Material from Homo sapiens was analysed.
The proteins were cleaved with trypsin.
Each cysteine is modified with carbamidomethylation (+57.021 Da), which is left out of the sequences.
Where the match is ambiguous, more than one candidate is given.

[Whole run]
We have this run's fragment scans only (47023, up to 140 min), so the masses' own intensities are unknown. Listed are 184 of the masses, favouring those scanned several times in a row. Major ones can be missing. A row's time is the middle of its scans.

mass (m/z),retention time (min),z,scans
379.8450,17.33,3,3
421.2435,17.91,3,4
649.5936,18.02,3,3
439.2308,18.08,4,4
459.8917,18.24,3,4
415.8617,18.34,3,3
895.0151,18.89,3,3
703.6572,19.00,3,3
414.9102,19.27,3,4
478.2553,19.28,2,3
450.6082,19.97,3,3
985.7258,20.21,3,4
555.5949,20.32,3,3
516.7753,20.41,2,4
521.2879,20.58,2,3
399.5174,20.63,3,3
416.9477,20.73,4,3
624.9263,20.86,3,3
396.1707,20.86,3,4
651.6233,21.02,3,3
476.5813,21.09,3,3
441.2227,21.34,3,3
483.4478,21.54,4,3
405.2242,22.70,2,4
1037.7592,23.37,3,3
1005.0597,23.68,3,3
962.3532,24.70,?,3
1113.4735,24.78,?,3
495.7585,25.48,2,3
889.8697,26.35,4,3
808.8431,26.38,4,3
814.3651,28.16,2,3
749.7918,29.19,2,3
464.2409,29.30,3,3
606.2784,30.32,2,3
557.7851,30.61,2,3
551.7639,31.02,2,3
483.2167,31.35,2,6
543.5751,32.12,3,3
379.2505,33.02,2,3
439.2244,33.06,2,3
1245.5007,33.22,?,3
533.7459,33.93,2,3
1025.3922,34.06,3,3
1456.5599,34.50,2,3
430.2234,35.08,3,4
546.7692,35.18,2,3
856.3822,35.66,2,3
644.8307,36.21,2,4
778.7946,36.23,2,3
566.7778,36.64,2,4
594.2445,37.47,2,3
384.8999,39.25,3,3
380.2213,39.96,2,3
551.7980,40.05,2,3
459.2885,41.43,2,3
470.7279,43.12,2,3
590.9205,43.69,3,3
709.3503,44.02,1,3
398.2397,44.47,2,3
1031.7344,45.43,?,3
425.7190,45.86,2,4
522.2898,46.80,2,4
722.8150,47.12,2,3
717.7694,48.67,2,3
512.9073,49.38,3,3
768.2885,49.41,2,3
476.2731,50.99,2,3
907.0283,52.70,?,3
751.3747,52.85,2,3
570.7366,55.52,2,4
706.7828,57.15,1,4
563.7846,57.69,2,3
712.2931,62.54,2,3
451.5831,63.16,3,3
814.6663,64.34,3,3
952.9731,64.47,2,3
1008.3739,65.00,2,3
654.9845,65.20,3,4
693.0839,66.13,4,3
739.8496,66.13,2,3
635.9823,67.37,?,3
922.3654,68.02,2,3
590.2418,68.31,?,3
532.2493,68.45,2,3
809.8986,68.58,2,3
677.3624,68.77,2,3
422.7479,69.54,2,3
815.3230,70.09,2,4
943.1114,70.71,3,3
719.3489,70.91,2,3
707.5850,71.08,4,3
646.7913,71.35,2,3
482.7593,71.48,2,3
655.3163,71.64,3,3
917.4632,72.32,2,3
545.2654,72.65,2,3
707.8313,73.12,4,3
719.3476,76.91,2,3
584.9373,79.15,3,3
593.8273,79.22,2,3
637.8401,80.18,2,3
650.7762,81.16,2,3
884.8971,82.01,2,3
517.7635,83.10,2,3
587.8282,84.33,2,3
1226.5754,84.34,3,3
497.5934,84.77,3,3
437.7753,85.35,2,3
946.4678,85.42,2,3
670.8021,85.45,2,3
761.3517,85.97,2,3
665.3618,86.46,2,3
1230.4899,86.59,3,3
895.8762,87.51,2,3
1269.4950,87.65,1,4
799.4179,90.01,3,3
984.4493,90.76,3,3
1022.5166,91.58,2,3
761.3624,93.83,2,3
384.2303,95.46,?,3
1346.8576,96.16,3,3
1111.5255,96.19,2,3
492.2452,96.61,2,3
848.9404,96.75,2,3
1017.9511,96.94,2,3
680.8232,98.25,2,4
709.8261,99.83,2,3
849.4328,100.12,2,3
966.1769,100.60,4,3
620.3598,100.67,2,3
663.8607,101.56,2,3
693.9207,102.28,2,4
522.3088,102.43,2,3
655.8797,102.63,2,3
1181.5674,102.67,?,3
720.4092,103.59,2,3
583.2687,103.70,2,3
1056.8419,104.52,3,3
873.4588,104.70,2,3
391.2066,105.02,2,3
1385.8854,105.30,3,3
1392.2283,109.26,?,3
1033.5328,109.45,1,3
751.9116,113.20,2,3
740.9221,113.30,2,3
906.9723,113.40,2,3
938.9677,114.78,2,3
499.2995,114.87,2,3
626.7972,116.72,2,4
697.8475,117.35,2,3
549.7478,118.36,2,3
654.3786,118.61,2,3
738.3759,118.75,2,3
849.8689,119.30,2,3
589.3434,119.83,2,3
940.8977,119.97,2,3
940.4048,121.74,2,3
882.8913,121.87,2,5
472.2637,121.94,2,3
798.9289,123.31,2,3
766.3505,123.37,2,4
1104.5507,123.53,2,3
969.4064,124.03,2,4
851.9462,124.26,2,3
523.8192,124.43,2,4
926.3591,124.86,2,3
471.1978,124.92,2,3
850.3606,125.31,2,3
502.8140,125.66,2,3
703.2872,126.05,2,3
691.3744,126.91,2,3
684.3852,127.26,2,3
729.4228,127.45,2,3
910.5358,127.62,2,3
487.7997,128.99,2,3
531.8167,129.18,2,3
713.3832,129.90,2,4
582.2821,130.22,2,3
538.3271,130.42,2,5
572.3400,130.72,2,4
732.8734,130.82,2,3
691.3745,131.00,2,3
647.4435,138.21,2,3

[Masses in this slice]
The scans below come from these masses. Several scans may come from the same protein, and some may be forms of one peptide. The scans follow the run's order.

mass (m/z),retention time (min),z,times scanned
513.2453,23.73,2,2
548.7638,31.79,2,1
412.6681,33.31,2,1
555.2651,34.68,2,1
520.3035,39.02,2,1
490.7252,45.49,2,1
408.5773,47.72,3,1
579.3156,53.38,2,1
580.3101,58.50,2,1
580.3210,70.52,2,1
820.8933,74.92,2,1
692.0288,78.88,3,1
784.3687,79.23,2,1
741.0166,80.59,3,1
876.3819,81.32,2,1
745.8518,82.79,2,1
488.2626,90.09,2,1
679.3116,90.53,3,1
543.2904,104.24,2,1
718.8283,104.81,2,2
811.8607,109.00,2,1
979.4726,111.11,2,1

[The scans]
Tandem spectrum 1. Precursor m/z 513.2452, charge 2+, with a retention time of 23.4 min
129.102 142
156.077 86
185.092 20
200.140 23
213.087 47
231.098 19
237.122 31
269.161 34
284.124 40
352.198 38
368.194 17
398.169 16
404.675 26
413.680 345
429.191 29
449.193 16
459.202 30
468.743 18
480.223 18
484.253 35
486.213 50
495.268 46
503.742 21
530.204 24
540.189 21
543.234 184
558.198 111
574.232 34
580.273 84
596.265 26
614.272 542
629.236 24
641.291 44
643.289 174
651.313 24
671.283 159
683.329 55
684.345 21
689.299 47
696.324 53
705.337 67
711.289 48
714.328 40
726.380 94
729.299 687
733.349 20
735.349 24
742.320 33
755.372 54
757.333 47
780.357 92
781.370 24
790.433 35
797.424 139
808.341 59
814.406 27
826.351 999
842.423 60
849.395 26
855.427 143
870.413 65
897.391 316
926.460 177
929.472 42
Interpretation: KAPDAGGCLH (confident)
Fragment assignments:
129.102 142 none
156.077 86 y1+
185.092 20 internal PD-CO
200.140 23 b2+
213.087 47 internal PD
231.098 19 none
237.122 31 none
269.161 34 y2+
284.124 40 internal APD
352.198 38 none
368.194 17 none
398.169 16 internal PDAGG
404.675 26 y8-H2O++
413.680 345 y8++
429.191 29 y3+
449.193 16 none
459.202 30 none
468.743 18 none
480.223 18 none
484.253 35 none
486.213 50 y4+
495.268 46 none
503.742 21 none
530.204 24 none
540.189 21 none
543.234 184 y5+
558.198 111 internal PDAGGC
574.232 34 none
580.273 84 b7-NH3+
596.265 26 none
614.272 542 y6+
629.236 24 none
641.291 44 none
643.289 174 none
651.313 24 none
671.283 159 none
683.329 55 none
684.345 21 none
689.299 47 none
696.324 53 none
705.337 67 none
711.289 48 y7-H2O+
714.328 40 none
726.380 94 none
729.299 687 y7+
733.349 20 none
735.349 24 none
742.320 33 none
755.372 54 none
757.333 47 b8+
780.357 92 none
781.370 24 none
790.433 35 none
797.424 139 none
808.341 59 y8-H2O+
814.406 27 none
826.351 999 y8+
842.423 60 a9+
849.395 26 none
855.427 143 none
870.413 65 b9+
897.391 316 y9+
926.460 177 none
929.472 42 none

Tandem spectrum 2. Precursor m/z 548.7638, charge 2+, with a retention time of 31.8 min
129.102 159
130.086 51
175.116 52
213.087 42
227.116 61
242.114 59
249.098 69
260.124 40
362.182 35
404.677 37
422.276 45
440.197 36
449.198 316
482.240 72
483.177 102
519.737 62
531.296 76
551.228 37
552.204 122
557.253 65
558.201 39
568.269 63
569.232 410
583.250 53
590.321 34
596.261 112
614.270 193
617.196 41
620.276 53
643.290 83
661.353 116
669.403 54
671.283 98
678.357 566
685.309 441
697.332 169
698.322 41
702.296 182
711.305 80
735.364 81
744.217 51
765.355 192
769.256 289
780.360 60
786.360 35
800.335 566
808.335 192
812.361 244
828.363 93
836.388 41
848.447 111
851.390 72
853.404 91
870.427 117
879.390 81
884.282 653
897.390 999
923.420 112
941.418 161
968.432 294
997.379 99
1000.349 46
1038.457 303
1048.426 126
Against scan 1, the neutral mass is about 71.04 Da heavier. Recurring here: that scan's b9+. Shifted by that mass: that scan's y1+ to 227.116 (y2+ here), y4+ to 557.253 (y5+ here), y5+ to 614.270 (y6+ here), y6+ to 685.309 (y7+ here), y7+ to 800.335 (y8+ here).
Interpretation: KAPDAGGCLHA (confident)
Fragment assignments:
129.102 159 none
130.086 51 none
175.116 52 none
213.087 42 none
227.116 61 y2+
242.114 59 none
249.098 69 none
260.124 40 none
362.182 35 none
404.677 37 none
422.276 45 none
440.197 36 y9-H2O++
449.198 316 y9++
482.240 72 none
483.177 102 none
519.737 62 none
531.296 76 none
551.228 37 none
552.204 122 none
557.253 65 y5+
558.201 39 internal PDAGGC
568.269 63 none
569.232 410 none
583.250 53 none
590.321 34 none
596.261 112 none
614.270 193 y6+
617.196 41 none
620.276 53 none
643.290 83 none
661.353 116 none
669.403 54 none
671.283 98 none
678.357 566 none
685.309 441 y7+
697.332 169 none
698.322 41 none
702.296 182 none
711.305 80 none
735.364 81 none
744.217 51 none
765.355 192 none
769.256 289 none
780.360 60 none
786.360 35 none
800.335 566 y8+
808.335 192 none
812.361 244 none
828.363 93 none
836.388 41 none
848.447 111 none
851.390 72 none
853.404 91 none
870.427 117 b9+
879.390 81 y9-H2O+
884.282 653 none
897.390 999 y9+
923.420 112 none
941.418 161 none
968.432 294 y10+
997.379 99 none
1000.349 46 none
1038.457 303 none
1048.426 126 none

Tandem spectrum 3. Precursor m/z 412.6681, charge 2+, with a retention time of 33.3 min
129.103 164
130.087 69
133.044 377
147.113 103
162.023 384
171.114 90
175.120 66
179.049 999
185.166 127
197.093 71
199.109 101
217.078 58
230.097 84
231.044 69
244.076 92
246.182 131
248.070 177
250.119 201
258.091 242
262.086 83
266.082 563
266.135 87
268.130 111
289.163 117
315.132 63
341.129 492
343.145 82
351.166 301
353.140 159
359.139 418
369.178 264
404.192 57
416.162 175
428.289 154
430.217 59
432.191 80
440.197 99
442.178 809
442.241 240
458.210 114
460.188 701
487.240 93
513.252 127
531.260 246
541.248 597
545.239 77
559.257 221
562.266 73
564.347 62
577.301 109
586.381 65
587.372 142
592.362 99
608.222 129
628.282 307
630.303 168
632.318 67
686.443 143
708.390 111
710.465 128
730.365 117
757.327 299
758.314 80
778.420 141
Interpretation: TPCTVSC (fairly confident)
Fragment assignments:
129.103 164 none
130.087 69 none
133.044 377 imm C(cam)
147.113 103 none
162.023 384 none
171.114 90 a2+
175.120 66 none
179.049 999 y1+
185.166 127 none
197.093 71 none
199.109 101 b2+
217.078 58 none
230.097 84 internal PC-CO
231.044 69 none
244.076 92 internal CT-H2O
246.182 131 none
248.070 177 y2-H2O+
250.119 201 none
258.091 242 internal PC
262.086 83 internal CT
266.082 563 y2+
266.135 87 none
268.130 111 none
289.163 117 none
315.132 63 none
341.129 492 b3-H2O+
343.145 82 none
351.166 301 none
353.140 159 none
359.139 418 b3+
369.178 264 none
404.192 57 none
416.162 175 none
428.289 154 none
430.217 59 none
432.191 80 a4+
440.197 99 none
442.178 809 b4-H2O+
442.241 240 none
458.210 114 internal PCTV
460.188 701 b4+
487.240 93 none
513.252 127 none
531.260 246 a5+
541.248 597 b5-H2O+
545.239 77 internal PCTVS
559.257 221 b5+
562.266 73 none
564.347 62 none
577.301 109 none
586.381 65 none
587.372 142 none
592.362 99 none
608.222 129 y5-H2O+
628.282 307 b6-H2O+
630.303 168 none
632.318 67 none
686.443 143 none
708.390 111 none
710.465 128 none
730.365 117 none
757.327 299 none
758.314 80 none
778.420 141 none

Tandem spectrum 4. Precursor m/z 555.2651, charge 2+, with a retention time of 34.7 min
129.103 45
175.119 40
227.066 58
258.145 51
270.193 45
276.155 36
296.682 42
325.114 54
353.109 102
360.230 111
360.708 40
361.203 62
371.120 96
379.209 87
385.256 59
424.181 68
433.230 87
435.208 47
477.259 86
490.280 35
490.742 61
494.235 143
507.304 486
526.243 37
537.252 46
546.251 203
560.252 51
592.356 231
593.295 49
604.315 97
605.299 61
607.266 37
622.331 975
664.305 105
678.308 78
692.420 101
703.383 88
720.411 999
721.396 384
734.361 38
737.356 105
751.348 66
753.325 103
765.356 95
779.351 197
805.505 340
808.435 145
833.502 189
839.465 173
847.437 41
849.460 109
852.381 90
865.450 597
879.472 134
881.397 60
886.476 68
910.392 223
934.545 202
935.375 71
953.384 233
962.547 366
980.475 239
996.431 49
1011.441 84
Interpretation: Q[+0.9840]DGSVDFGRK (confident)
Fragment assignments:
129.103 45 y1-H2O+
175.119 40 none
227.066 58 b2-H2O+
258.145 51 none
270.193 45 none
276.155 36 none
296.682 42 none
325.114 54 none
353.109 102 none
360.230 111 y3+
360.708 40 none
361.203 62 y6++
371.120 96 b4-H2O+
379.209 87 none
385.256 59 none
424.181 68 none
433.230 87 y8++
435.208 47 none
477.259 86 none
490.280 35 y4-NH3+
490.742 61 y9++
494.235 143 none
507.304 486 y4+
526.243 37 none
537.252 46 none
546.251 203 precursor-H2O++
560.252 51 none
592.356 231 none
593.295 49 none
604.315 97 y5-H2O+
605.299 61 y5-NH3+
607.266 37 none
622.331 975 y5+
664.305 105 none
678.308 78 none
692.420 101 none
703.383 88 y6-H2O+
720.411 999 none
721.396 384 y6+
734.361 38 none
737.356 105 none
751.348 66 none
753.325 103 none
765.356 95 none
779.351 197 none
805.505 340 none
808.435 145 y7+
833.502 189 none
839.465 173 none
847.437 41 y8-H2O+
849.460 109 none
852.381 90 none
865.450 597 y8+
879.472 134 none
881.397 60 none
886.476 68 none
910.392 223 none
934.545 202 none
935.375 71 none
953.384 233 none
962.547 366 none
980.475 239 y9+
996.431 49 none
1011.441 84 none

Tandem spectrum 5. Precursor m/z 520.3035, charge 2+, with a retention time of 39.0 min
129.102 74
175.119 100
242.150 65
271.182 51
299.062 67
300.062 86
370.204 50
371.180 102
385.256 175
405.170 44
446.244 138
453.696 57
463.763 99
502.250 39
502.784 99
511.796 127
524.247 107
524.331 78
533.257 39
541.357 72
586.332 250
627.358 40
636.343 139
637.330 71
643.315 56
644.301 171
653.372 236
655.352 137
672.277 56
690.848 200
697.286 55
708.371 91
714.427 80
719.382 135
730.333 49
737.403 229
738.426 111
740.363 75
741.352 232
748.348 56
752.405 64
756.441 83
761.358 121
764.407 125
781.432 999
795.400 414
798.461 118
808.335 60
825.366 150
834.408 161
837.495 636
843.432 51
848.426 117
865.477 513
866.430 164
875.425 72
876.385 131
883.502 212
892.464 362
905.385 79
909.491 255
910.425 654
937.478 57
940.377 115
Interpretation: LQQERPIR (confident)
Fragment assignments:
129.102 74 none
175.119 100 y1+
242.150 65 b2+
271.182 51 y4++
299.062 67 none
300.062 86 none
370.204 50 b3+
371.180 102 none
385.256 175 y3+
405.170 44 none
446.244 138 none
453.696 57 none
463.763 99 y7++
502.250 39 none
502.784 99 none
511.796 127 precursor-NH3++
524.247 107 none
524.331 78 y4-NH3+
533.257 39 none
541.357 72 y4+
586.332 250 none
627.358 40 a5+
636.343 139 none
637.330 71 none
643.315 56 none
644.301 171 none
653.372 236 y5-NH3+
655.352 137 b5+
672.277 56 none
690.848 200 none
697.286 55 none
708.371 91 none
714.427 80 none
719.382 135 none
730.333 49 none
737.403 229 none
738.426 111 none
740.363 75 none
741.352 232 none
748.348 56 none
752.405 64 b6+
756.441 83 none
761.358 121 none
764.407 125 none
781.432 999 y6-NH3+
795.400 414 none
798.461 118 y6+
808.335 60 none
825.366 150 none
834.408 161 none
837.495 636 none
843.432 51 none
848.426 117 none
865.477 513 none
866.430 164 none
875.425 72 none
876.385 131 none
883.502 212 none
892.464 362 none
905.385 79 none
909.491 255 y7-NH3+
910.425 654 none
937.478 57 none
940.377 115 none

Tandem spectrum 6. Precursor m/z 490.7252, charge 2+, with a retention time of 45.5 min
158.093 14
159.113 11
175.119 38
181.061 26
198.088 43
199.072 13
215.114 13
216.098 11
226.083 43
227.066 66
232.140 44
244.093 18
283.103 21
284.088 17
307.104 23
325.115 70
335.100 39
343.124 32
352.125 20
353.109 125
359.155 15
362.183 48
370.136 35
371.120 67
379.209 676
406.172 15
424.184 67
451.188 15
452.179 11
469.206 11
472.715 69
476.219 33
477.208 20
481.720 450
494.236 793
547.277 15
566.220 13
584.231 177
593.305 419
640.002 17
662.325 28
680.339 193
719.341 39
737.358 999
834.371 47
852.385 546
Interpretation: QDGSVDFGR (confident)
Fragment assignments:
158.093 14 y1-NH3+
159.113 11 none
175.119 38 y1+
181.061 26 none
198.088 43 none
199.072 13 none
215.114 13 y2-NH3+
216.098 11 a2+
226.083 43 b2-H2O+
227.066 66 b2-NH3+
232.140 44 y2+
244.093 18 b2+
283.103 21 b3-H2O+
284.088 17 b3-NH3+
307.104 23 none
325.115 70 none
335.100 39 none
343.124 32 none
352.125 20 none
353.109 125 none
359.155 15 internal DGSV
362.183 48 y3-NH3+
370.136 35 b4-H2O+
371.120 67 b4-NH3+
379.209 676 y3+
406.172 15 none
424.184 67 none
451.188 15 none
452.179 11 none
469.206 11 b5-H2O+
472.715 69 none
476.219 33 none
477.208 20 y4-NH3+
481.720 450 precursor-H2O++
494.236 793 y4+
547.277 15 none
566.220 13 none
584.231 177 b6-H2O+
593.305 419 y5+
640.002 17 none
662.325 28 y6-H2O+
680.339 193 y6+
719.341 39 y7-H2O+
737.358 999 y7+
834.371 47 y8-H2O+
852.385 546 y8+

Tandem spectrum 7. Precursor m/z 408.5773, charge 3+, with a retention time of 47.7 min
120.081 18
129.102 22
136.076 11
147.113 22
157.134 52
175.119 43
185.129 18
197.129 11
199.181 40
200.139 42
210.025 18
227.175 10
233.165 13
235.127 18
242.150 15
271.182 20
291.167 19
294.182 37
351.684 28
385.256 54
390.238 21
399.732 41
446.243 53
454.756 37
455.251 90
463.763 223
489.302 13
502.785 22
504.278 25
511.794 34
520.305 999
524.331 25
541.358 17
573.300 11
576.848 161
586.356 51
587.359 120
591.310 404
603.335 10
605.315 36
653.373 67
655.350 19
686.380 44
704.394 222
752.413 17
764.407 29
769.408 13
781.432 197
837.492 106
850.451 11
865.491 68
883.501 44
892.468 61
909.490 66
Compared with scan 5, the neutral mass is about 184.12 Da heavier. Recurring here: that scan's y1+, y3+, y4+, y4++ and y7++.
Interpretation: ALLQQERPIR (confident)
Fragment assignments:
120.081 18 none
129.102 22 none
136.076 11 none
147.113 22 none
157.134 52 a2+
175.119 43 y1+
185.129 18 b2+
197.129 11 none
199.181 40 internal LL-CO
200.139 42 none
210.025 18 none
227.175 10 internal LL
233.165 13 none
235.127 18 none
242.150 15 internal LQ
271.182 20 y4++
291.167 19 none
294.182 37 none
351.684 28 none
385.256 54 y3+
390.238 21 none
399.732 41 y6++
446.243 53 none
454.756 37 y7-H2O++
455.251 90 y7-NH3++
463.763 223 y7++
489.302 13 none
502.785 22 none
504.278 25 none
511.794 34 y8-NH3++
520.305 999 y8++
524.331 25 y4-NH3+
541.358 17 y4+
573.300 11 none
576.848 161 y9++
586.356 51 none
587.359 120 none
591.310 404 none
603.335 10 none
605.315 36 none
653.373 67 y5-NH3+
655.350 19 none
686.380 44 none
704.394 222 none
752.413 17 none
764.407 29 none
769.408 13 none
781.432 197 y6-NH3+
837.492 106 none
850.451 11 none
865.491 68 none
883.501 44 none
892.468 61 none
909.490 66 y7-NH3+

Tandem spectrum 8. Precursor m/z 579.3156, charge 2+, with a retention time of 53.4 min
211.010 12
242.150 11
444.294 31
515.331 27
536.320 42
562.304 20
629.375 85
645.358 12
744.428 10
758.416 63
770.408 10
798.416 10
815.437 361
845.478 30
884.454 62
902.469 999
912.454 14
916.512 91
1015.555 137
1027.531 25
Interpretation: AAISGENAGLVR (confident)
Fragment assignments:
211.010 12 none
242.150 11 internal AGL
444.294 31 y4+
515.331 27 y5+
536.320 42 none
562.304 20 none
629.375 85 y6+
645.358 12 none
744.428 10 none
758.416 63 y7+
770.408 10 none
798.416 10 y8-NH3+
815.437 361 y8+
845.478 30 none
884.454 62 b10+
902.469 999 y9+
912.454 14 none
916.512 91 none
1015.555 137 y10+
1027.531 25 none

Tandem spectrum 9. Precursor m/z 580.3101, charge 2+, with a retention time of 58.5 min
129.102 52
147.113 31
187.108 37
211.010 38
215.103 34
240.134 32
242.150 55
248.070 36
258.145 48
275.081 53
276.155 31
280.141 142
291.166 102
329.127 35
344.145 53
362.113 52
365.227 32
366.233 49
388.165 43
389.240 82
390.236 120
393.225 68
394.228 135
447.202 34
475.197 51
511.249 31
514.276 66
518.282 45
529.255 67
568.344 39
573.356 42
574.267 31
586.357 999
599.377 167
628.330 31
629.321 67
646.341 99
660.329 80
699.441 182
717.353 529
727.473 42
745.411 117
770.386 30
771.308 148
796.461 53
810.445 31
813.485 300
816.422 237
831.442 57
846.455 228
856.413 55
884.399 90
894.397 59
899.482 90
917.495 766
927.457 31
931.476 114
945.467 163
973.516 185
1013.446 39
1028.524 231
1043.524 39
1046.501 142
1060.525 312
Interpretation: VSCNIPVVSGK (confident)
Fragment assignments:
129.102 52 y1-H2O+
147.113 31 y1+
187.108 37 b2+
211.010 38 none
215.103 34 none
240.134 32 none
242.150 55 none
248.070 36 none
258.145 48 none
275.081 53 none
276.155 31 none
280.141 142 none
291.166 102 y3+
329.127 35 b3-H2O+
344.145 53 none
362.113 52 internal SCN
365.227 32 none
366.233 49 none
388.165 43 internal CNI
389.240 82 none
390.236 120 y4+
393.225 68 none
394.228 135 none
447.202 34 none
475.197 51 internal SCNI
511.249 31 none
514.276 66 none
518.282 45 none
529.255 67 none
568.344 39 y6-H2O+
573.356 42 none
574.267 31 b5+
586.357 999 y6+
599.377 167 none
628.330 31 none
629.321 67 none
646.341 99 none
660.329 80 none
699.441 182 y7+
717.353 529 none
727.473 42 none
745.411 117 none
770.386 30 b7+
771.308 148 none
796.461 53 y8-NH3+
810.445 31 none
813.485 300 y8+
816.422 237 none
831.442 57 none
846.455 228 none
856.413 55 none
884.399 90 none
894.397 59 none
899.482 90 none
917.495 766 none
927.457 31 none
931.476 114 none
945.467 163 none
973.516 185 y9+
1013.446 39 none
1028.524 231 none
1043.524 39 y10-NH3+
1046.501 142 none
1060.525 312 none

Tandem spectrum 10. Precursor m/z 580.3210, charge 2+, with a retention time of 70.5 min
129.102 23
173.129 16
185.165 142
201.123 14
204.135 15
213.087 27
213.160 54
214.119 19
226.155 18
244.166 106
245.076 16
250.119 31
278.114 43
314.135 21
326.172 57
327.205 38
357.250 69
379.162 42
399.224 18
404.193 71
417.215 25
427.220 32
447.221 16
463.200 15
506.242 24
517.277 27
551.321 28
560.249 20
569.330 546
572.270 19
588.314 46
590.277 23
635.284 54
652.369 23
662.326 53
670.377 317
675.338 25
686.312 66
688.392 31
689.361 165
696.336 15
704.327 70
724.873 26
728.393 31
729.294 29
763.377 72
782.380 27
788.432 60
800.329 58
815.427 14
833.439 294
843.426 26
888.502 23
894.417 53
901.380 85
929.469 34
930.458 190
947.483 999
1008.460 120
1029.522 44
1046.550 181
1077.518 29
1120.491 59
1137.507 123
Interpretation: IVNYTPDLPK (confident)
Fragment assignments:
129.102 23 y1-H2O+
173.129 16 none
185.165 142 a2+
201.123 14 none
204.135 15 none
213.087 27 internal PD
213.160 54 b2+
214.119 19 internal VN
226.155 18 y2-H2O+
244.166 106 y2+
245.076 16 none
250.119 31 internal NY-CO
278.114 43 internal NY
314.135 21 internal TPD
326.172 57 internal PDL
327.205 38 b3+
357.250 69 y3+
379.162 42 internal NYT
399.224 18 none
404.193 71 none
417.215 25 none
427.220 32 internal TPDL
447.221 16 none
463.200 15 none
506.242 24 none
517.277 27 none
551.321 28 y5-H2O+
560.249 20 none
569.330 546 y5+
572.270 19 none
588.314 46 none
590.277 23 none
635.284 54 none
652.369 23 y6-H2O+
662.326 53 none
670.377 317 y6+
675.338 25 none
686.312 66 none
688.392 31 none
689.361 165 none
696.336 15 none
704.327 70 none
724.873 26 none
728.393 31 none
729.294 29 none
763.377 72 none
782.380 27 none
788.432 60 none
800.329 58 none
815.427 14 y7-H2O+
833.439 294 y7+
843.426 26 none
888.502 23 none
894.417 53 none
901.380 85 none
929.469 34 y8-H2O+
930.458 190 y8-NH3+
947.483 999 y8+
1008.460 120 none
1029.522 44 y9-NH3+
1046.550 181 y9+
1077.518 29 none
1120.491 59 none
1137.507 123 none

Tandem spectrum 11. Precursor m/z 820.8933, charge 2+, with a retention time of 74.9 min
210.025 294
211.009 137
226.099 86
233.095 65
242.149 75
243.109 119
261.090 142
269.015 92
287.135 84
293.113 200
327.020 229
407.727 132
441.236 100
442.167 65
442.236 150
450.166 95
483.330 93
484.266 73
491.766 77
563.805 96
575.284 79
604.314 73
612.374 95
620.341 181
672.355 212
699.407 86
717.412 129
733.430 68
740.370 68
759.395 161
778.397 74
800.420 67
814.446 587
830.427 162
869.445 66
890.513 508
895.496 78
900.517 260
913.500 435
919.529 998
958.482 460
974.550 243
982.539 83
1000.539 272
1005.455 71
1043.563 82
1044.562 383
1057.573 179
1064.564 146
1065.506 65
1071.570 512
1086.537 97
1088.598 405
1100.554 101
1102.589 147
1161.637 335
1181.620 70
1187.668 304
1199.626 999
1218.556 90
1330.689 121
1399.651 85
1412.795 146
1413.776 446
Interpretation: IQKLESDVSAQMEY (confident)
Fragment assignments:
210.025 294 none
211.009 137 none
226.099 86 none
233.095 65 none
242.149 75 b2+
243.109 119 none
261.090 142 none
269.015 92 none
287.135 84 internal SAQ
293.113 200 y2-H2O+
327.020 229 none
407.727 132 b7++
441.236 100 none
442.167 65 y3+
442.236 150 none
450.166 95 none
483.330 93 b4+
484.266 73 none
491.766 77 b9-H2O++
563.805 96 none
575.284 79 none
604.314 73 none
612.374 95 b5+
620.341 181 none
672.355 212 none
699.407 86 b6+
717.412 129 none
733.430 68 none
740.370 68 none
759.395 161 none
778.397 74 none
800.420 67 none
814.446 587 b7+
830.427 162 none
869.445 66 none
890.513 508 none
895.496 78 b8-H2O+
900.517 260 none
913.500 435 b8+
919.529 998 none
958.482 460 none
974.550 243 none
982.539 83 b9-H2O+
1000.539 272 b9+
1005.455 71 none
1043.563 82 none
1044.562 383 none
1057.573 179 none
1064.564 146 none
1065.506 65 none
1071.570 512 b10+
1086.537 97 none
1088.598 405 none
1100.554 101 none
1102.589 147 none
1161.637 335 none
1181.620 70 b11-H2O+
1187.668 304 none
1199.626 999 b11+
1218.556 90 none
1330.689 121 b12+
1399.651 85 y12+
1412.795 146 none
1413.776 446 none

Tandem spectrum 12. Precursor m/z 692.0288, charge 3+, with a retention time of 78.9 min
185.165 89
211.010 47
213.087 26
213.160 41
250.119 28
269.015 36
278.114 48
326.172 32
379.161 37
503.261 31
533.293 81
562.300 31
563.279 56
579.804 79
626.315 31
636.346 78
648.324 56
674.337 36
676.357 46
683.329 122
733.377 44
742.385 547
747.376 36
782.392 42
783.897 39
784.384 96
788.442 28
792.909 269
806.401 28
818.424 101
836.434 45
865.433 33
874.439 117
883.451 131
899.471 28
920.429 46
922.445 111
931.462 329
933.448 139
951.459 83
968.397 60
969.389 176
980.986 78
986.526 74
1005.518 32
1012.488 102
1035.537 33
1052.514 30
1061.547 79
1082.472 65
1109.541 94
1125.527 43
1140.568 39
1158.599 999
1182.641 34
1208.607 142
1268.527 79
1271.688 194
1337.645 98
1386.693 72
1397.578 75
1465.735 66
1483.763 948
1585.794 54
Relative to scan 10, this peptide measures about 914.44 Da heavier. Shared peaks include scan 10's b2+. Shifted by that mass: scan 10's y2+ to 1158.599 (y11+ here), y3+ to 1271.688 (y12+ here), y5+ to 1483.763 (y14+ here).
Interpretation: IVNYTPDLPKDAVDSAVEK (confident)
Fragment assignments:
185.165 89 a2+
211.010 47 none
213.087 26 internal PD
213.160 41 b2+
250.119 28 internal NY-CO
269.015 36 none
278.114 48 internal NY
326.172 32 internal PDL
379.161 37 internal NYT
503.261 31 none
533.293 81 y5+
562.300 31 none
563.279 56 none
579.804 79 y11++
626.315 31 internal PKDAVD
636.346 78 y12++
648.324 56 y6+
674.337 36 none
676.357 46 none
683.329 122 none
733.377 44 y14-H2O++
742.385 547 y14++
747.376 36 none
782.392 42 none
783.897 39 y15-H2O++
784.384 96 none
788.442 28 none
792.909 269 y15++
806.401 28 b15-NH3++
818.424 101 y8+
836.434 45 none
865.433 33 y16-H2O++
874.439 117 y16++
883.451 131 none
899.471 28 none
920.429 46 none
922.445 111 none
931.462 329 y17++
933.448 139 y9+
951.459 83 none
968.397 60 none
969.389 176 none
980.986 78 y18++
986.526 74 none
1005.518 32 none
1012.488 102 none
1035.537 33 none
1052.514 30 none
1061.547 79 y10+
1082.472 65 none
1109.541 94 none
1125.527 43 none
1140.568 39 none
1158.599 999 y11+
1182.641 34 none
1208.607 142 none
1268.527 79 none
1271.688 194 y12+
1337.645 98 none
1386.693 72 none
1397.578 75 none
1465.735 66 none
1483.763 948 y14+
1585.794 54 none

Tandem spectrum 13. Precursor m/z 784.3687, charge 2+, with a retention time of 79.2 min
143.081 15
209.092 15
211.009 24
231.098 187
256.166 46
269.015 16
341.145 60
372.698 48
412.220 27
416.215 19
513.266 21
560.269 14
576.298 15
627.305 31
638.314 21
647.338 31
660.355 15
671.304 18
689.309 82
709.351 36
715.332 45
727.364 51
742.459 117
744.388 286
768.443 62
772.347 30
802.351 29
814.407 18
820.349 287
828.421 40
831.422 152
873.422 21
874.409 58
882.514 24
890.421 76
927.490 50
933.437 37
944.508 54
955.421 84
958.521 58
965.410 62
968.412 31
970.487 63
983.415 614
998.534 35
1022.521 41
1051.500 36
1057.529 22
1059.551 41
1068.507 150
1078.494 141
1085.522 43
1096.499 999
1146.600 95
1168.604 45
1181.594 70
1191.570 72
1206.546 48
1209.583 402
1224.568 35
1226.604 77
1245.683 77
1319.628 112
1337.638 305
Interpretation: KGGETSEMYLIQPD (confident)
Fragment assignments:
143.081 15 none
209.092 15 none
211.009 24 none
231.098 187 y2+
256.166 46 none
269.015 16 none
341.145 60 y3-H2O+
372.698 48 none
412.220 27 none
416.215 19 none
513.266 21 none
560.269 14 b6+
576.298 15 none
627.305 31 none
638.314 21 none
647.338 31 none
660.355 15 none
671.304 18 b7-H2O+
689.309 82 b7+
709.351 36 none
715.332 45 none
727.364 51 none
742.459 117 none
744.388 286 none
768.443 62 none
772.347 30 none
802.351 29 none
814.407 18 none
820.349 287 b8+
828.421 40 none
831.422 152 none
873.422 21 none
874.409 58 none
882.514 24 none
890.421 76 none
927.490 50 none
933.437 37 none
944.508 54 none
955.421 84 a9+
958.521 58 none
965.410 62 b9-H2O+
968.412 31 none
970.487 63 none
983.415 614 b9+
998.534 35 none
1022.521 41 none
1051.500 36 none
1057.529 22 none
1059.551 41 none
1068.507 150 a10+
1078.494 141 b10-H2O+
1085.522 43 none
1096.499 999 b10+
1146.600 95 none
1168.604 45 none
1181.594 70 a11+
1191.570 72 b11-H2O+
1206.546 48 none
1209.583 402 b11+
1224.568 35 none
1226.604 77 none
1245.683 77 none
1319.628 112 b12-H2O+
1337.638 305 b12+

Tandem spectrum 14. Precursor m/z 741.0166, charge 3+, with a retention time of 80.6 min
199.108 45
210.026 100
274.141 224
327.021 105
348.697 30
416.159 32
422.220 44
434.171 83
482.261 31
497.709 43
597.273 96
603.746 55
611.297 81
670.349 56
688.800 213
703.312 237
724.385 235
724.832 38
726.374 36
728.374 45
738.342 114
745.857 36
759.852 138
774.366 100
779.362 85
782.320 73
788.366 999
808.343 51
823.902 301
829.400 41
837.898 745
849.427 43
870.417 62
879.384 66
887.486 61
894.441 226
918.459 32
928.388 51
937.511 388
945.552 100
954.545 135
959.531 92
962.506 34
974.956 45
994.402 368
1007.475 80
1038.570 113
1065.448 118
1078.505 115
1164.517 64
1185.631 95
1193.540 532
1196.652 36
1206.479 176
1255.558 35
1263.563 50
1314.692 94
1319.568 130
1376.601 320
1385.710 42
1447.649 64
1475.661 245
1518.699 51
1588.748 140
Interpretation: KAPDAGGCLHADPDLGVLCPTG (fairly confident)
Fragment assignments:
199.108 45 internal PT
210.026 100 none
274.141 224 y3+
327.021 105 none
348.697 30 none
416.159 32 y4-H2O+
422.220 44 none
434.171 83 y4+
482.261 31 internal PDLGV
497.709 43 none
597.273 96 b12++
603.746 55 none
611.297 81 none
670.349 56 none
688.800 213 none
703.312 237 b14++
724.385 235 none
724.832 38 none
726.374 36 none
728.374 45 none
738.342 114 none
745.857 36 none
759.852 138 b15++
774.366 100 none
779.362 85 b16-H2O++
782.320 73 none
788.366 999 b16++
808.343 51 none
823.902 301 none
829.400 41 none
837.898 745 b17++
849.427 43 none
870.417 62 b9+
879.384 66 none
887.486 61 none
894.441 226 b18++
918.459 32 none
928.388 51 none
937.511 388 none
945.552 100 none
954.545 135 none
959.531 92 none
962.506 34 none
974.956 45 none
994.402 368 none
1007.475 80 b10+
1038.570 113 none
1065.448 118 none
1078.505 115 b11+
1164.517 64 none
1185.631 95 none
1193.540 532 b12+
1196.652 36 none
1206.479 176 none
1255.558 35 none
1263.563 50 none
1314.692 94 none
1319.568 130 none
1376.601 320 none
1385.710 42 none
1447.649 64 none
1475.661 245 none
1518.699 51 b15+
1588.748 140 none

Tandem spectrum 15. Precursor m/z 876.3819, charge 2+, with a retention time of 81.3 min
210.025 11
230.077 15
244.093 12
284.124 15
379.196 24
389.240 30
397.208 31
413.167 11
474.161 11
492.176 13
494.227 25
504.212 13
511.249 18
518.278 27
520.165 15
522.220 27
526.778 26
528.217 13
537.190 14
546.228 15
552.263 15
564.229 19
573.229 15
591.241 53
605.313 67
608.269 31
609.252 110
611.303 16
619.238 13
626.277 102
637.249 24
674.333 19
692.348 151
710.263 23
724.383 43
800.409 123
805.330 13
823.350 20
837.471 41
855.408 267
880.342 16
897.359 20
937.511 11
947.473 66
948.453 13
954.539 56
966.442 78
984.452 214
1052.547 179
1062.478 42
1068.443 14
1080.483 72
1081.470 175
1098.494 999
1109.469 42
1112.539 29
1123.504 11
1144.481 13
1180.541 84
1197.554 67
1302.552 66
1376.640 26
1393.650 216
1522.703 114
Interpretation: DNEN[-17.0265]VVNEYSSELEK (leaning)
Fragment assignments:
210.025 11 none
230.077 15 b2+
244.093 12 internal NE
284.124 15 none
379.196 24 none
389.240 30 y3+
397.208 31 none
413.167 11 none
474.161 11 none
492.176 13 none
494.227 25 none
504.212 13 none
511.249 18 none
518.278 27 y4+
520.165 15 none
522.220 27 none
526.778 26 none
528.217 13 none
537.190 14 b5-H2O+
546.228 15 none
552.263 15 none
564.229 19 none
573.229 15 none
591.241 53 none
605.313 67 y5+
608.269 31 none
609.252 110 none
611.303 16 none
619.238 13 none
626.277 102 none
637.249 24 b6-NH3+
674.333 19 y6-H2O+
692.348 151 y6+
710.263 23 none
724.383 43 none
800.409 123 none
805.330 13 none
823.350 20 none
837.471 41 none
855.408 267 y7+
880.342 16 none
897.359 20 b8+
937.511 11 none
947.473 66 none
948.453 13 none
954.539 56 none
966.442 78 y8-H2O+
984.452 214 y8+
1052.547 179 none
1062.478 42 none
1068.443 14 none
1080.483 72 y9-H2O+
1081.470 175 y9-NH3+
1098.494 999 y9+
1109.469 42 none
1112.539 29 none
1123.504 11 none
1144.481 13 none
1180.541 84 y10-NH3+
1197.554 67 y10+
1302.552 66 none
1376.640 26 none
1393.650 216 y12+
1522.703 114 y13+

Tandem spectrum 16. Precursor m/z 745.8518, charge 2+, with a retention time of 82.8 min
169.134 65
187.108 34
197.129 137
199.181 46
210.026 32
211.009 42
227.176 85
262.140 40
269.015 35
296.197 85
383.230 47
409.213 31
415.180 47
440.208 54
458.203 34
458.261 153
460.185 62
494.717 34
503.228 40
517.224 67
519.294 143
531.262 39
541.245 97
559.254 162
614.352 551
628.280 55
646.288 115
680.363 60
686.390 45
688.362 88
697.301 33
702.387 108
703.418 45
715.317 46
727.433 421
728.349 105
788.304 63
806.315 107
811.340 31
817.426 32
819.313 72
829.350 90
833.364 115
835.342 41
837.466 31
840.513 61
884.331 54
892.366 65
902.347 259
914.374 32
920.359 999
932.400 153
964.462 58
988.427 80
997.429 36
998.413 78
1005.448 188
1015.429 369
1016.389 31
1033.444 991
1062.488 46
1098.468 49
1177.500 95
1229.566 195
Interpretation: TPCTVSCNIPVVSG (confident)
Fragment assignments:
169.134 65 internal PV-CO
187.108 34 internal VS
197.129 137 internal PV
199.181 46 none
210.026 32 none
211.009 42 none
227.176 85 none
262.140 40 y3+
269.015 35 none
296.197 85 internal PVV
383.230 47 internal PVVS
409.213 31 none
415.180 47 none
440.208 54 none
458.203 34 none
458.261 153 y5+
460.185 62 b4+
494.717 34 none
503.228 40 none
517.224 67 none
519.294 143 none
531.262 39 a5+
541.245 97 b5-H2O+
559.254 162 b5+
614.352 551 none
628.280 55 b6-H2O+
646.288 115 b6+
680.363 60 none
686.390 45 none
688.362 88 none
697.301 33 none
702.387 108 none
703.418 45 none
715.317 46 none
727.433 421 none
728.349 105 none
788.304 63 b7-H2O+
806.315 107 b7+
811.340 31 none
817.426 32 none
819.313 72 none
829.350 90 none
833.364 115 none
835.342 41 none
837.466 31 none
840.513 61 none
884.331 54 none
892.366 65 a8+
902.347 259 b8-H2O+
914.374 32 none
920.359 999 b8+
932.400 153 none
964.462 58 none
988.427 80 none
997.429 36 none
998.413 78 none
1005.448 188 a9+
1015.429 369 b9-H2O+
1016.389 31 none
1033.444 991 b9+
1062.488 46 none
1098.468 49 none
1177.500 95 none
1229.566 195 b11+

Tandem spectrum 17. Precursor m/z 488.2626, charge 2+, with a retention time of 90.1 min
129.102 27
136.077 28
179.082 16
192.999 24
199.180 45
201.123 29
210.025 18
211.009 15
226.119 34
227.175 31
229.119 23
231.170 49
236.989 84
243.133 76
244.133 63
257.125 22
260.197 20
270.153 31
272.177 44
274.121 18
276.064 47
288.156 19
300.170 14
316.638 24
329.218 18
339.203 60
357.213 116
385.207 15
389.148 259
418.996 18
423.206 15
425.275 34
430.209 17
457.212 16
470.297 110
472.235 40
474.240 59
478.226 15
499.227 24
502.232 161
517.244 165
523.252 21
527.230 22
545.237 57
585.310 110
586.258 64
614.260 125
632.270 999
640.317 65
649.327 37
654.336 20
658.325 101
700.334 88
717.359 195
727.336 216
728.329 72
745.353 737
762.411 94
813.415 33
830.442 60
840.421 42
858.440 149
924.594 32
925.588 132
Interpretation: DKICDLLV (confident)
Fragment assignments:
129.102 27 none
136.077 28 none
179.082 16 none
192.999 24 none
199.180 45 internal LL-CO
201.123 29 internal DL-CO
210.025 18 none
211.009 15 none
226.119 34 b2-H2O+
227.175 31 internal LL
229.119 23 internal DL
231.170 49 y2+
236.989 84 none
243.133 76 none
244.133 63 none
257.125 22 none
260.197 20 none
270.153 31 none
272.177 44 none
274.121 18 internal IC
276.064 47 internal CD
288.156 19 none
300.170 14 none
316.638 24 b5++
329.218 18 a3+
339.203 60 b3-H2O+
357.213 116 b3+
385.207 15 none
389.148 259 internal ICD
418.996 18 none
423.206 15 none
425.275 34 none
430.209 17 none
457.212 16 none
470.297 110 none
472.235 40 none
474.240 59 none
478.226 15 none
499.227 24 none
502.232 161 internal ICDL
517.244 165 b4+
523.252 21 none
527.230 22 none
545.237 57 none
585.310 110 none
586.258 64 none
614.260 125 b5-H2O+
632.270 999 b5+
640.317 65 none
649.327 37 none
654.336 20 none
658.325 101 none
700.334 88 none
717.359 195 a6+
727.336 216 none
728.329 72 b6-NH3+
745.353 737 b6+
762.411 94 none
813.415 33 none
830.442 60 a7+
840.421 42 b7-H2O+
858.440 149 b7+
924.594 32 none
925.588 132 none

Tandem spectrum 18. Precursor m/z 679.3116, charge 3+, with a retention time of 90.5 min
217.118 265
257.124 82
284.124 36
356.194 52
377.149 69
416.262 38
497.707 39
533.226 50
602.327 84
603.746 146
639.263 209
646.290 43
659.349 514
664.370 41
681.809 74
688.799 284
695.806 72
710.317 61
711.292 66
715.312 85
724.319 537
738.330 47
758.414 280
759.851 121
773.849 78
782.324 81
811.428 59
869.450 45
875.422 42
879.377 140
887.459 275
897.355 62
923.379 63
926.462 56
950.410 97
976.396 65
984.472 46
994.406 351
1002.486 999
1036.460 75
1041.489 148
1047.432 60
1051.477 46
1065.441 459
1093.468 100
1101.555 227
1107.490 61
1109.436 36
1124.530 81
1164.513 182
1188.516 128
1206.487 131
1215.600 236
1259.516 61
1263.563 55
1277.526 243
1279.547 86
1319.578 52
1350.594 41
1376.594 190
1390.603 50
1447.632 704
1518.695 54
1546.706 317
Interpretation: APDAGGCLHADPDLGVLCPT (confident)
Fragment assignments:
217.118 265 y2+
257.124 82 none
284.124 36 b3+
356.194 52 none
377.149 69 y3+
416.262 38 none
497.707 39 none
533.226 50 b11++
602.327 84 none
603.746 146 none
639.263 209 b13++
646.290 43 none
659.349 514 none
664.370 41 none
681.809 74 none
688.799 284 none
695.806 72 b14++
710.317 61 none
711.292 66 none
715.312 85 b15-H2O++
724.319 537 b15++
738.330 47 none
758.414 280 none
759.851 121 none
773.849 78 b16++
782.324 81 none
811.428 59 none
869.450 45 none
875.422 42 none
879.377 140 b9+
887.459 275 none
897.355 62 none
923.379 63 none
926.462 56 none
950.410 97 b10+
976.396 65 none
984.472 46 none
994.406 351 none
1002.486 999 none
1036.460 75 none
1041.489 148 none
1047.432 60 b11-H2O+
1051.477 46 none
1065.441 459 b11+
1093.468 100 none
1101.555 227 none
1107.490 61 none
1109.436 36 none
1124.530 81 none
1164.513 182 none
1188.516 128 none
1206.487 131 none
1215.600 236 none
1259.516 61 b13-H2O+
1263.563 55 none
1277.526 243 b13+
1279.547 86 none
1319.578 52 none
1350.594 41 none
1376.594 190 none
1390.603 50 b14+
1447.632 704 b15+
1518.695 54 a16+
1546.706 317 b16+

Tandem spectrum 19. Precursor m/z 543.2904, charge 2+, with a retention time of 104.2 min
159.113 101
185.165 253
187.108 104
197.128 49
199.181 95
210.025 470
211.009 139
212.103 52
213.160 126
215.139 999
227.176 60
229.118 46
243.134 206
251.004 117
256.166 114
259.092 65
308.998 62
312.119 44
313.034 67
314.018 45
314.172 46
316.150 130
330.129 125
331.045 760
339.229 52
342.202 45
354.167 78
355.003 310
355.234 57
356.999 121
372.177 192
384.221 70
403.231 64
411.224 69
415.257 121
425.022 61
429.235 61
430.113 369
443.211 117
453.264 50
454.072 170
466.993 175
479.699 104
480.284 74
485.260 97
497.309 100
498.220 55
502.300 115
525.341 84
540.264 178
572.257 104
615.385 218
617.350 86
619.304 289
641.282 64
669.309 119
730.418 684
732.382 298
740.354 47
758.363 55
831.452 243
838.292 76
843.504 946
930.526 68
Interpretation: SVELEEALPV (confident)
Fragment assignments:
159.113 101 a2+
185.165 253 none
187.108 104 b2+
197.128 49 y2-H2O+
199.181 95 none
210.025 470 none
211.009 139 none
212.103 52 none
213.160 126 none
215.139 999 y2+
227.176 60 none
229.118 46 none
243.134 206 none
251.004 117 none
256.166 114 none
259.092 65 none
308.998 62 none
312.119 44 none
313.034 67 none
314.018 45 none
314.172 46 none
316.150 130 b3+
330.129 125 none
331.045 760 none
339.229 52 none
342.202 45 none
354.167 78 none
355.003 310 none
355.234 57 none
356.999 121 none
372.177 192 none
384.221 70 none
403.231 64 none
411.224 69 b4-H2O+
415.257 121 none
425.022 61 none
429.235 61 b4+
430.113 369 none
443.211 117 none
453.264 50 none
454.072 170 none
466.993 175 none
479.699 104 none
480.284 74 none
485.260 97 none
497.309 100 none
498.220 55 none
502.300 115 none
525.341 84 none
540.264 178 b5-H2O+
572.257 104 none
615.385 218 none
617.350 86 none
619.304 289 none
641.282 64 none
669.309 119 b6-H2O+
730.418 684 none
732.382 298 none
740.354 47 b7-H2O+
758.363 55 b7+
831.452 243 none
838.292 76 none
843.504 946 none
930.526 68 none

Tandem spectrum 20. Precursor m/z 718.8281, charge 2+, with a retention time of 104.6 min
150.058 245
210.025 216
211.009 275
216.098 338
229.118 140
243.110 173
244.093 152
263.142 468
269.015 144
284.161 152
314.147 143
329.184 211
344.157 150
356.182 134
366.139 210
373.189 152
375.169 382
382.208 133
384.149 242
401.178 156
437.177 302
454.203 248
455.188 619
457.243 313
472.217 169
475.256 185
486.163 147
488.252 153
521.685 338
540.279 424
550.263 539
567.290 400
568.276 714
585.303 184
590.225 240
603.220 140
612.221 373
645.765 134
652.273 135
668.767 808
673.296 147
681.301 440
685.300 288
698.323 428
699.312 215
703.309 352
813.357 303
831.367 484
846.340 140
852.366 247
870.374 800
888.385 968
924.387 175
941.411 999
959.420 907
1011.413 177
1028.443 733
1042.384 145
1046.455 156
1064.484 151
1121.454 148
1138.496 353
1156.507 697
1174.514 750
Interpretation: GTAGNALMDGASQLM (confident)
Fragment assignments:
150.058 245 y1+
210.025 216 none
211.009 275 none
216.098 338 internal SQ
229.118 140 none
243.110 173 internal AGN
244.093 152 internal DGA
263.142 468 y2+
269.015 144 none
284.161 152 none
314.147 143 internal AGNA
329.184 211 internal SQL
344.157 150 internal TAGN
356.182 134 none
366.139 210 none
373.189 152 y3-H2O+
375.169 382 none
382.208 133 none
384.149 242 b5-NH3+
401.178 156 b5+
437.177 302 none
454.203 248 b6-H2O+
455.188 619 b6-NH3+
457.243 313 none
472.217 169 b6+
475.256 185 none
486.163 147 none
488.252 153 none
521.685 338 none
540.279 424 none
550.263 539 none
567.290 400 b7-H2O+
568.276 714 b7-NH3+
585.303 184 b7+
590.225 240 none
603.220 140 none
612.221 373 none
645.765 134 none
652.273 135 none
668.767 808 none
673.296 147 none
681.301 440 none
685.300 288 none
698.323 428 b8-H2O+
699.312 215 b8-NH3+
703.309 352 y7-H2O+
813.357 303 b9-H2O+
831.367 484 b9+
846.340 140 none
852.366 247 y8+
870.374 800 b10-H2O+
888.385 968 b10+
924.387 175 none
941.411 999 b11-H2O+
959.420 907 b11+
1011.413 177 none
1028.443 733 b12-H2O+
1042.384 145 none
1046.455 156 b12+
1064.484 151 none
1121.454 148 none
1138.496 353 none
1156.507 697 b13-H2O+
1174.514 750 b13+

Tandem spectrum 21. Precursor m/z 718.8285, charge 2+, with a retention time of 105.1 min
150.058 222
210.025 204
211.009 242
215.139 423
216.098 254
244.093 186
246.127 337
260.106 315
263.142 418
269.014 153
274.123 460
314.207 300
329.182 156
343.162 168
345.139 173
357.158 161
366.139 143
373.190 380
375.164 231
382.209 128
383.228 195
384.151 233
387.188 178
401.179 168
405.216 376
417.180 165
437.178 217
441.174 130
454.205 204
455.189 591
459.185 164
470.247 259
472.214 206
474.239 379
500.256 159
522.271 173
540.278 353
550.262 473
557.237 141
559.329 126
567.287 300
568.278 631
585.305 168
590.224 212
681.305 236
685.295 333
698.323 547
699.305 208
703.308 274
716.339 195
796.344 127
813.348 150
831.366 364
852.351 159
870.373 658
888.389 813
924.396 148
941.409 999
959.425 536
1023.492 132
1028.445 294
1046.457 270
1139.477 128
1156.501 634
The same precursor as scan 20. Shared peaks include that scan's b7+, b9+, b10+, b11+, b12+, y1+, y2+ and y8+.
Interpretation: GTAGNALMDGASQLM (confident)
Fragment assignments:
150.058 222 y1+
210.025 204 none
211.009 242 none
215.139 423 none
216.098 254 internal SQ
244.093 186 internal DGA
246.127 337 none
260.106 315 none
263.142 418 y2+
269.014 153 none
274.123 460 none
314.207 300 none
329.182 156 internal SQL
343.162 168 none
345.139 173 none
357.158 161 none
366.139 143 none
373.190 380 y3-H2O+
375.164 231 none
382.209 128 none
383.228 195 none
384.151 233 b5-NH3+
387.188 178 none
401.179 168 b5+
405.216 376 none
417.180 165 internal LMDG
437.178 217 none
441.174 130 none
454.205 204 b6-H2O+
455.189 591 b6-NH3+
459.185 164 none
470.247 259 none
472.214 206 b6+
474.239 379 none
500.256 159 none
522.271 173 none
540.278 353 none
550.262 473 none
557.237 141 none
559.329 126 none
567.287 300 b7-H2O+
568.278 631 b7-NH3+
585.305 168 b7+
590.224 212 none
681.305 236 none
685.295 333 none
698.323 547 b8-H2O+
699.305 208 none
703.308 274 y7-H2O+
716.339 195 b8+
796.344 127 none
813.348 150 b9-H2O+
831.366 364 b9+
852.351 159 y8+
870.373 658 b10-H2O+
888.389 813 b10+
924.396 148 none
941.409 999 b11-H2O+
959.425 536 b11+
1023.492 132 none
1028.445 294 b12-H2O+
1046.457 270 b12+
1139.477 128 none
1156.501 634 b13-H2O+

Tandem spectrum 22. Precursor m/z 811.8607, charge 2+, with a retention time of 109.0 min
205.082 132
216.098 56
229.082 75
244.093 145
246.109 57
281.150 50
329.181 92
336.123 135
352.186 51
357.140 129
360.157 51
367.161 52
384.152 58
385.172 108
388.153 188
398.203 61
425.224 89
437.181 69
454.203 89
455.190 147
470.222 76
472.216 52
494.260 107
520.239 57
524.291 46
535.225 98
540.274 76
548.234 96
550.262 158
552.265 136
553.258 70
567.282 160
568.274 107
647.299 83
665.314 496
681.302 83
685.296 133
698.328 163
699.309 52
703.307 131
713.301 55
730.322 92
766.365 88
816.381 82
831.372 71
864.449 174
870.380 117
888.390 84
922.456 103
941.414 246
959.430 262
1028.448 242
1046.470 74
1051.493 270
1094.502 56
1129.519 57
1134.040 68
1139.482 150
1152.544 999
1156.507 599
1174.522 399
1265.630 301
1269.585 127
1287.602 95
Relative to scan 21, this peptide measures about 186.06 Da heavier. Shared peaks include scan 21's b6+, b9+, b10+, b11+ and b12+. Moved by the same mass: scan 21's y1+ to 336.123 (y3+ here).
Interpretation: GTAGNALMDGASQLMGE (confident)
Fragment assignments:
205.082 132 y2+
216.098 56 internal GAS
229.082 75 none
244.093 145 internal DGA
246.109 57 none
281.150 50 none
329.181 92 internal SQL
336.123 135 y3+
352.186 51 none
357.140 129 none
360.157 51 none
367.161 52 none
384.152 58 b5-NH3+
385.172 108 none
388.153 188 none
398.203 61 none
425.224 89 none
437.181 69 none
454.203 89 b6-H2O+
455.190 147 b6-NH3+
470.222 76 none
472.216 52 b6+
494.260 107 none
520.239 57 none
524.291 46 none
535.225 98 none
540.274 76 none
548.234 96 none
550.262 158 none
552.265 136 none
553.258 70 none
567.282 160 none
568.274 107 b7-NH3+
647.299 83 none
665.314 496 none
681.302 83 none
685.296 133 none
698.328 163 b8-H2O+
699.309 52 b8-NH3+
703.307 131 none
713.301 55 none
730.322 92 none
766.365 88 none
816.381 82 none
831.372 71 b9+
864.449 174 none
870.380 117 b10-H2O+
888.390 84 b10+
922.456 103 none
941.414 246 b11-H2O+
959.430 262 b11+
1028.448 242 b12-H2O+
1046.470 74 b12+
1051.493 270 none
1094.502 56 none
1129.519 57 none
1134.040 68 none
1139.482 150 none
1152.544 999 none
1156.507 599 b13-H2O+
1174.522 399 b13+
1265.630 301 none
1269.585 127 b14-H2O+
1287.602 95 b14+

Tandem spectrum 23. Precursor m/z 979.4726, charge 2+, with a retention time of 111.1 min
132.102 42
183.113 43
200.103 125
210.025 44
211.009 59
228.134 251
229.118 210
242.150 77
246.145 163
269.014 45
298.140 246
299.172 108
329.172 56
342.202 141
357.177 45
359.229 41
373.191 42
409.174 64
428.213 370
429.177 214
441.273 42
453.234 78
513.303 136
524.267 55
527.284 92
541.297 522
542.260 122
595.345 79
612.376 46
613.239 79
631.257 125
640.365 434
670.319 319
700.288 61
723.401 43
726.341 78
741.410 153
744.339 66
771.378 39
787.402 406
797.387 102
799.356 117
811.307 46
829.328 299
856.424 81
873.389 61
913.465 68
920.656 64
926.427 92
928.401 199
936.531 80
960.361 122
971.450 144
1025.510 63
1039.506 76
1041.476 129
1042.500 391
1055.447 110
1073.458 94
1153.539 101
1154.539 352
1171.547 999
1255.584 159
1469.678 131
Interpretation: AQVEIVTDGEEPAEMIQV (confident)
Fragment assignments:
132.102 42 none
183.113 43 none
200.103 125 b2+
210.025 44 none
211.009 59 none
228.134 251 y2-H2O+
229.118 210 y2-NH3+
242.150 77 internal IQ
246.145 163 y2+
269.014 45 none
298.140 246 internal EPA
299.172 108 b3+
329.172 56 none
342.202 141 y3-NH3+
357.177 45 internal QVE
359.229 41 y3+
373.191 42 internal MIQ
409.174 64 none
428.213 370 b4+
429.177 214 internal PAEM
441.273 42 internal VEIV
453.234 78 none
513.303 136 a5+
524.267 55 b5-NH3+
527.284 92 none
541.297 522 b5+
542.260 122 internal PAEMI
595.345 79 none
612.376 46 a6+
613.239 79 none
631.257 125 none
640.365 434 b6+
670.319 319 internal PAEMIQ
700.288 61 none
723.401 43 b7-H2O+
726.341 78 none
741.410 153 b7+
744.339 66 none
771.378 39 none
787.402 406 y7+
797.387 102 none
799.356 117 none
811.307 46 none
829.328 299 none
856.424 81 none
873.389 61 none
913.465 68 b9+
920.656 64 none
926.427 92 none
928.401 199 none
936.531 80 none
960.361 122 none
971.450 144 none
1025.510 63 none
1039.506 76 none
1041.476 129 none
1042.500 391 b10+
1055.447 110 none
1073.458 94 none
1153.539 101 b11-H2O+
1154.539 352 none
1171.547 999 b11+
1255.584 159 none
1469.678 131 none

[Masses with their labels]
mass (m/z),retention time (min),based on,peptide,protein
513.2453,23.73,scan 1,KAPDAGGCLH,FGB
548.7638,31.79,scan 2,KAPDAGGCLHA,FGB
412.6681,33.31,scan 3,TPCTVSC,FGB
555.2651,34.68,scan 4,Q[+0.9840]DGSVDFGRK,FGB
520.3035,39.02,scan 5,LQQERPIR,FGB
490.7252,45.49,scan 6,QDGSVDFGR,FGB
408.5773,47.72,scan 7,ALLQQERPIR,FGB
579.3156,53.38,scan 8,AAISGENAGLVR,ITIH1
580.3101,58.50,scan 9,VSCNIPVVSGK,FGB
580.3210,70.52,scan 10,IVNYTPDLPK,MMP3
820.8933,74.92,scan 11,IQKLESDVSAQMEY,FGB
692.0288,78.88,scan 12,IVNYTPDLPKDAVDSAVEK,MMP3
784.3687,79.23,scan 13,KGGETSEMYLIQPD,FGB
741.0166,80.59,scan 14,KAPDAGGCLHADPDLGVLCPTG,FGB
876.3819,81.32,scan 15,DNEN[-17.0265]VVNEYSSELEK (uncertain),"FGB, if the peptide is right"
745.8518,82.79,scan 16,TPCTVSCNIPVVSG,FGB
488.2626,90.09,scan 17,DKICDLLV,ITIH1
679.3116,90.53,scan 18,APDAGGCLHADPDLGVLCPT,FGB
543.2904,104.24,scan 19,SVELEEALPV,H1-10
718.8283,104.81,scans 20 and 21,GTAGNALMDGASQLM,FGB
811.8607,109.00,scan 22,GTAGNALMDGASQLMGE,FGB
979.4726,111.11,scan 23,AQVEIVTDGEEPAEMIQV,CAPG

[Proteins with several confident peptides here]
- Scans 1, 2, 3, 4, 5, 6, 7, 9, 11, 13, 14, 16, 18, 20, 21 and 22: 15 peptides of Fibrinogen beta chain (FGB, P02675). These scans cover residues 88-109, 115-124, 209-222, 225-239, 247-260, 286-295 and 377-393 of its 491 residues. Scan 15 may belong here too.
- Scans 8 and 17: 2 peptides of Inter-alpha-trypsin inhibitor heavy chain H1 (ITIH1, P19827). These scans cover residues 126-137 and 265-272 of its 911 residues.
- Scans 10 and 12: 2 peptides of Stromelysin-1 (MMP3, P08254). These scans cover residues 118-136 of its 477 residues.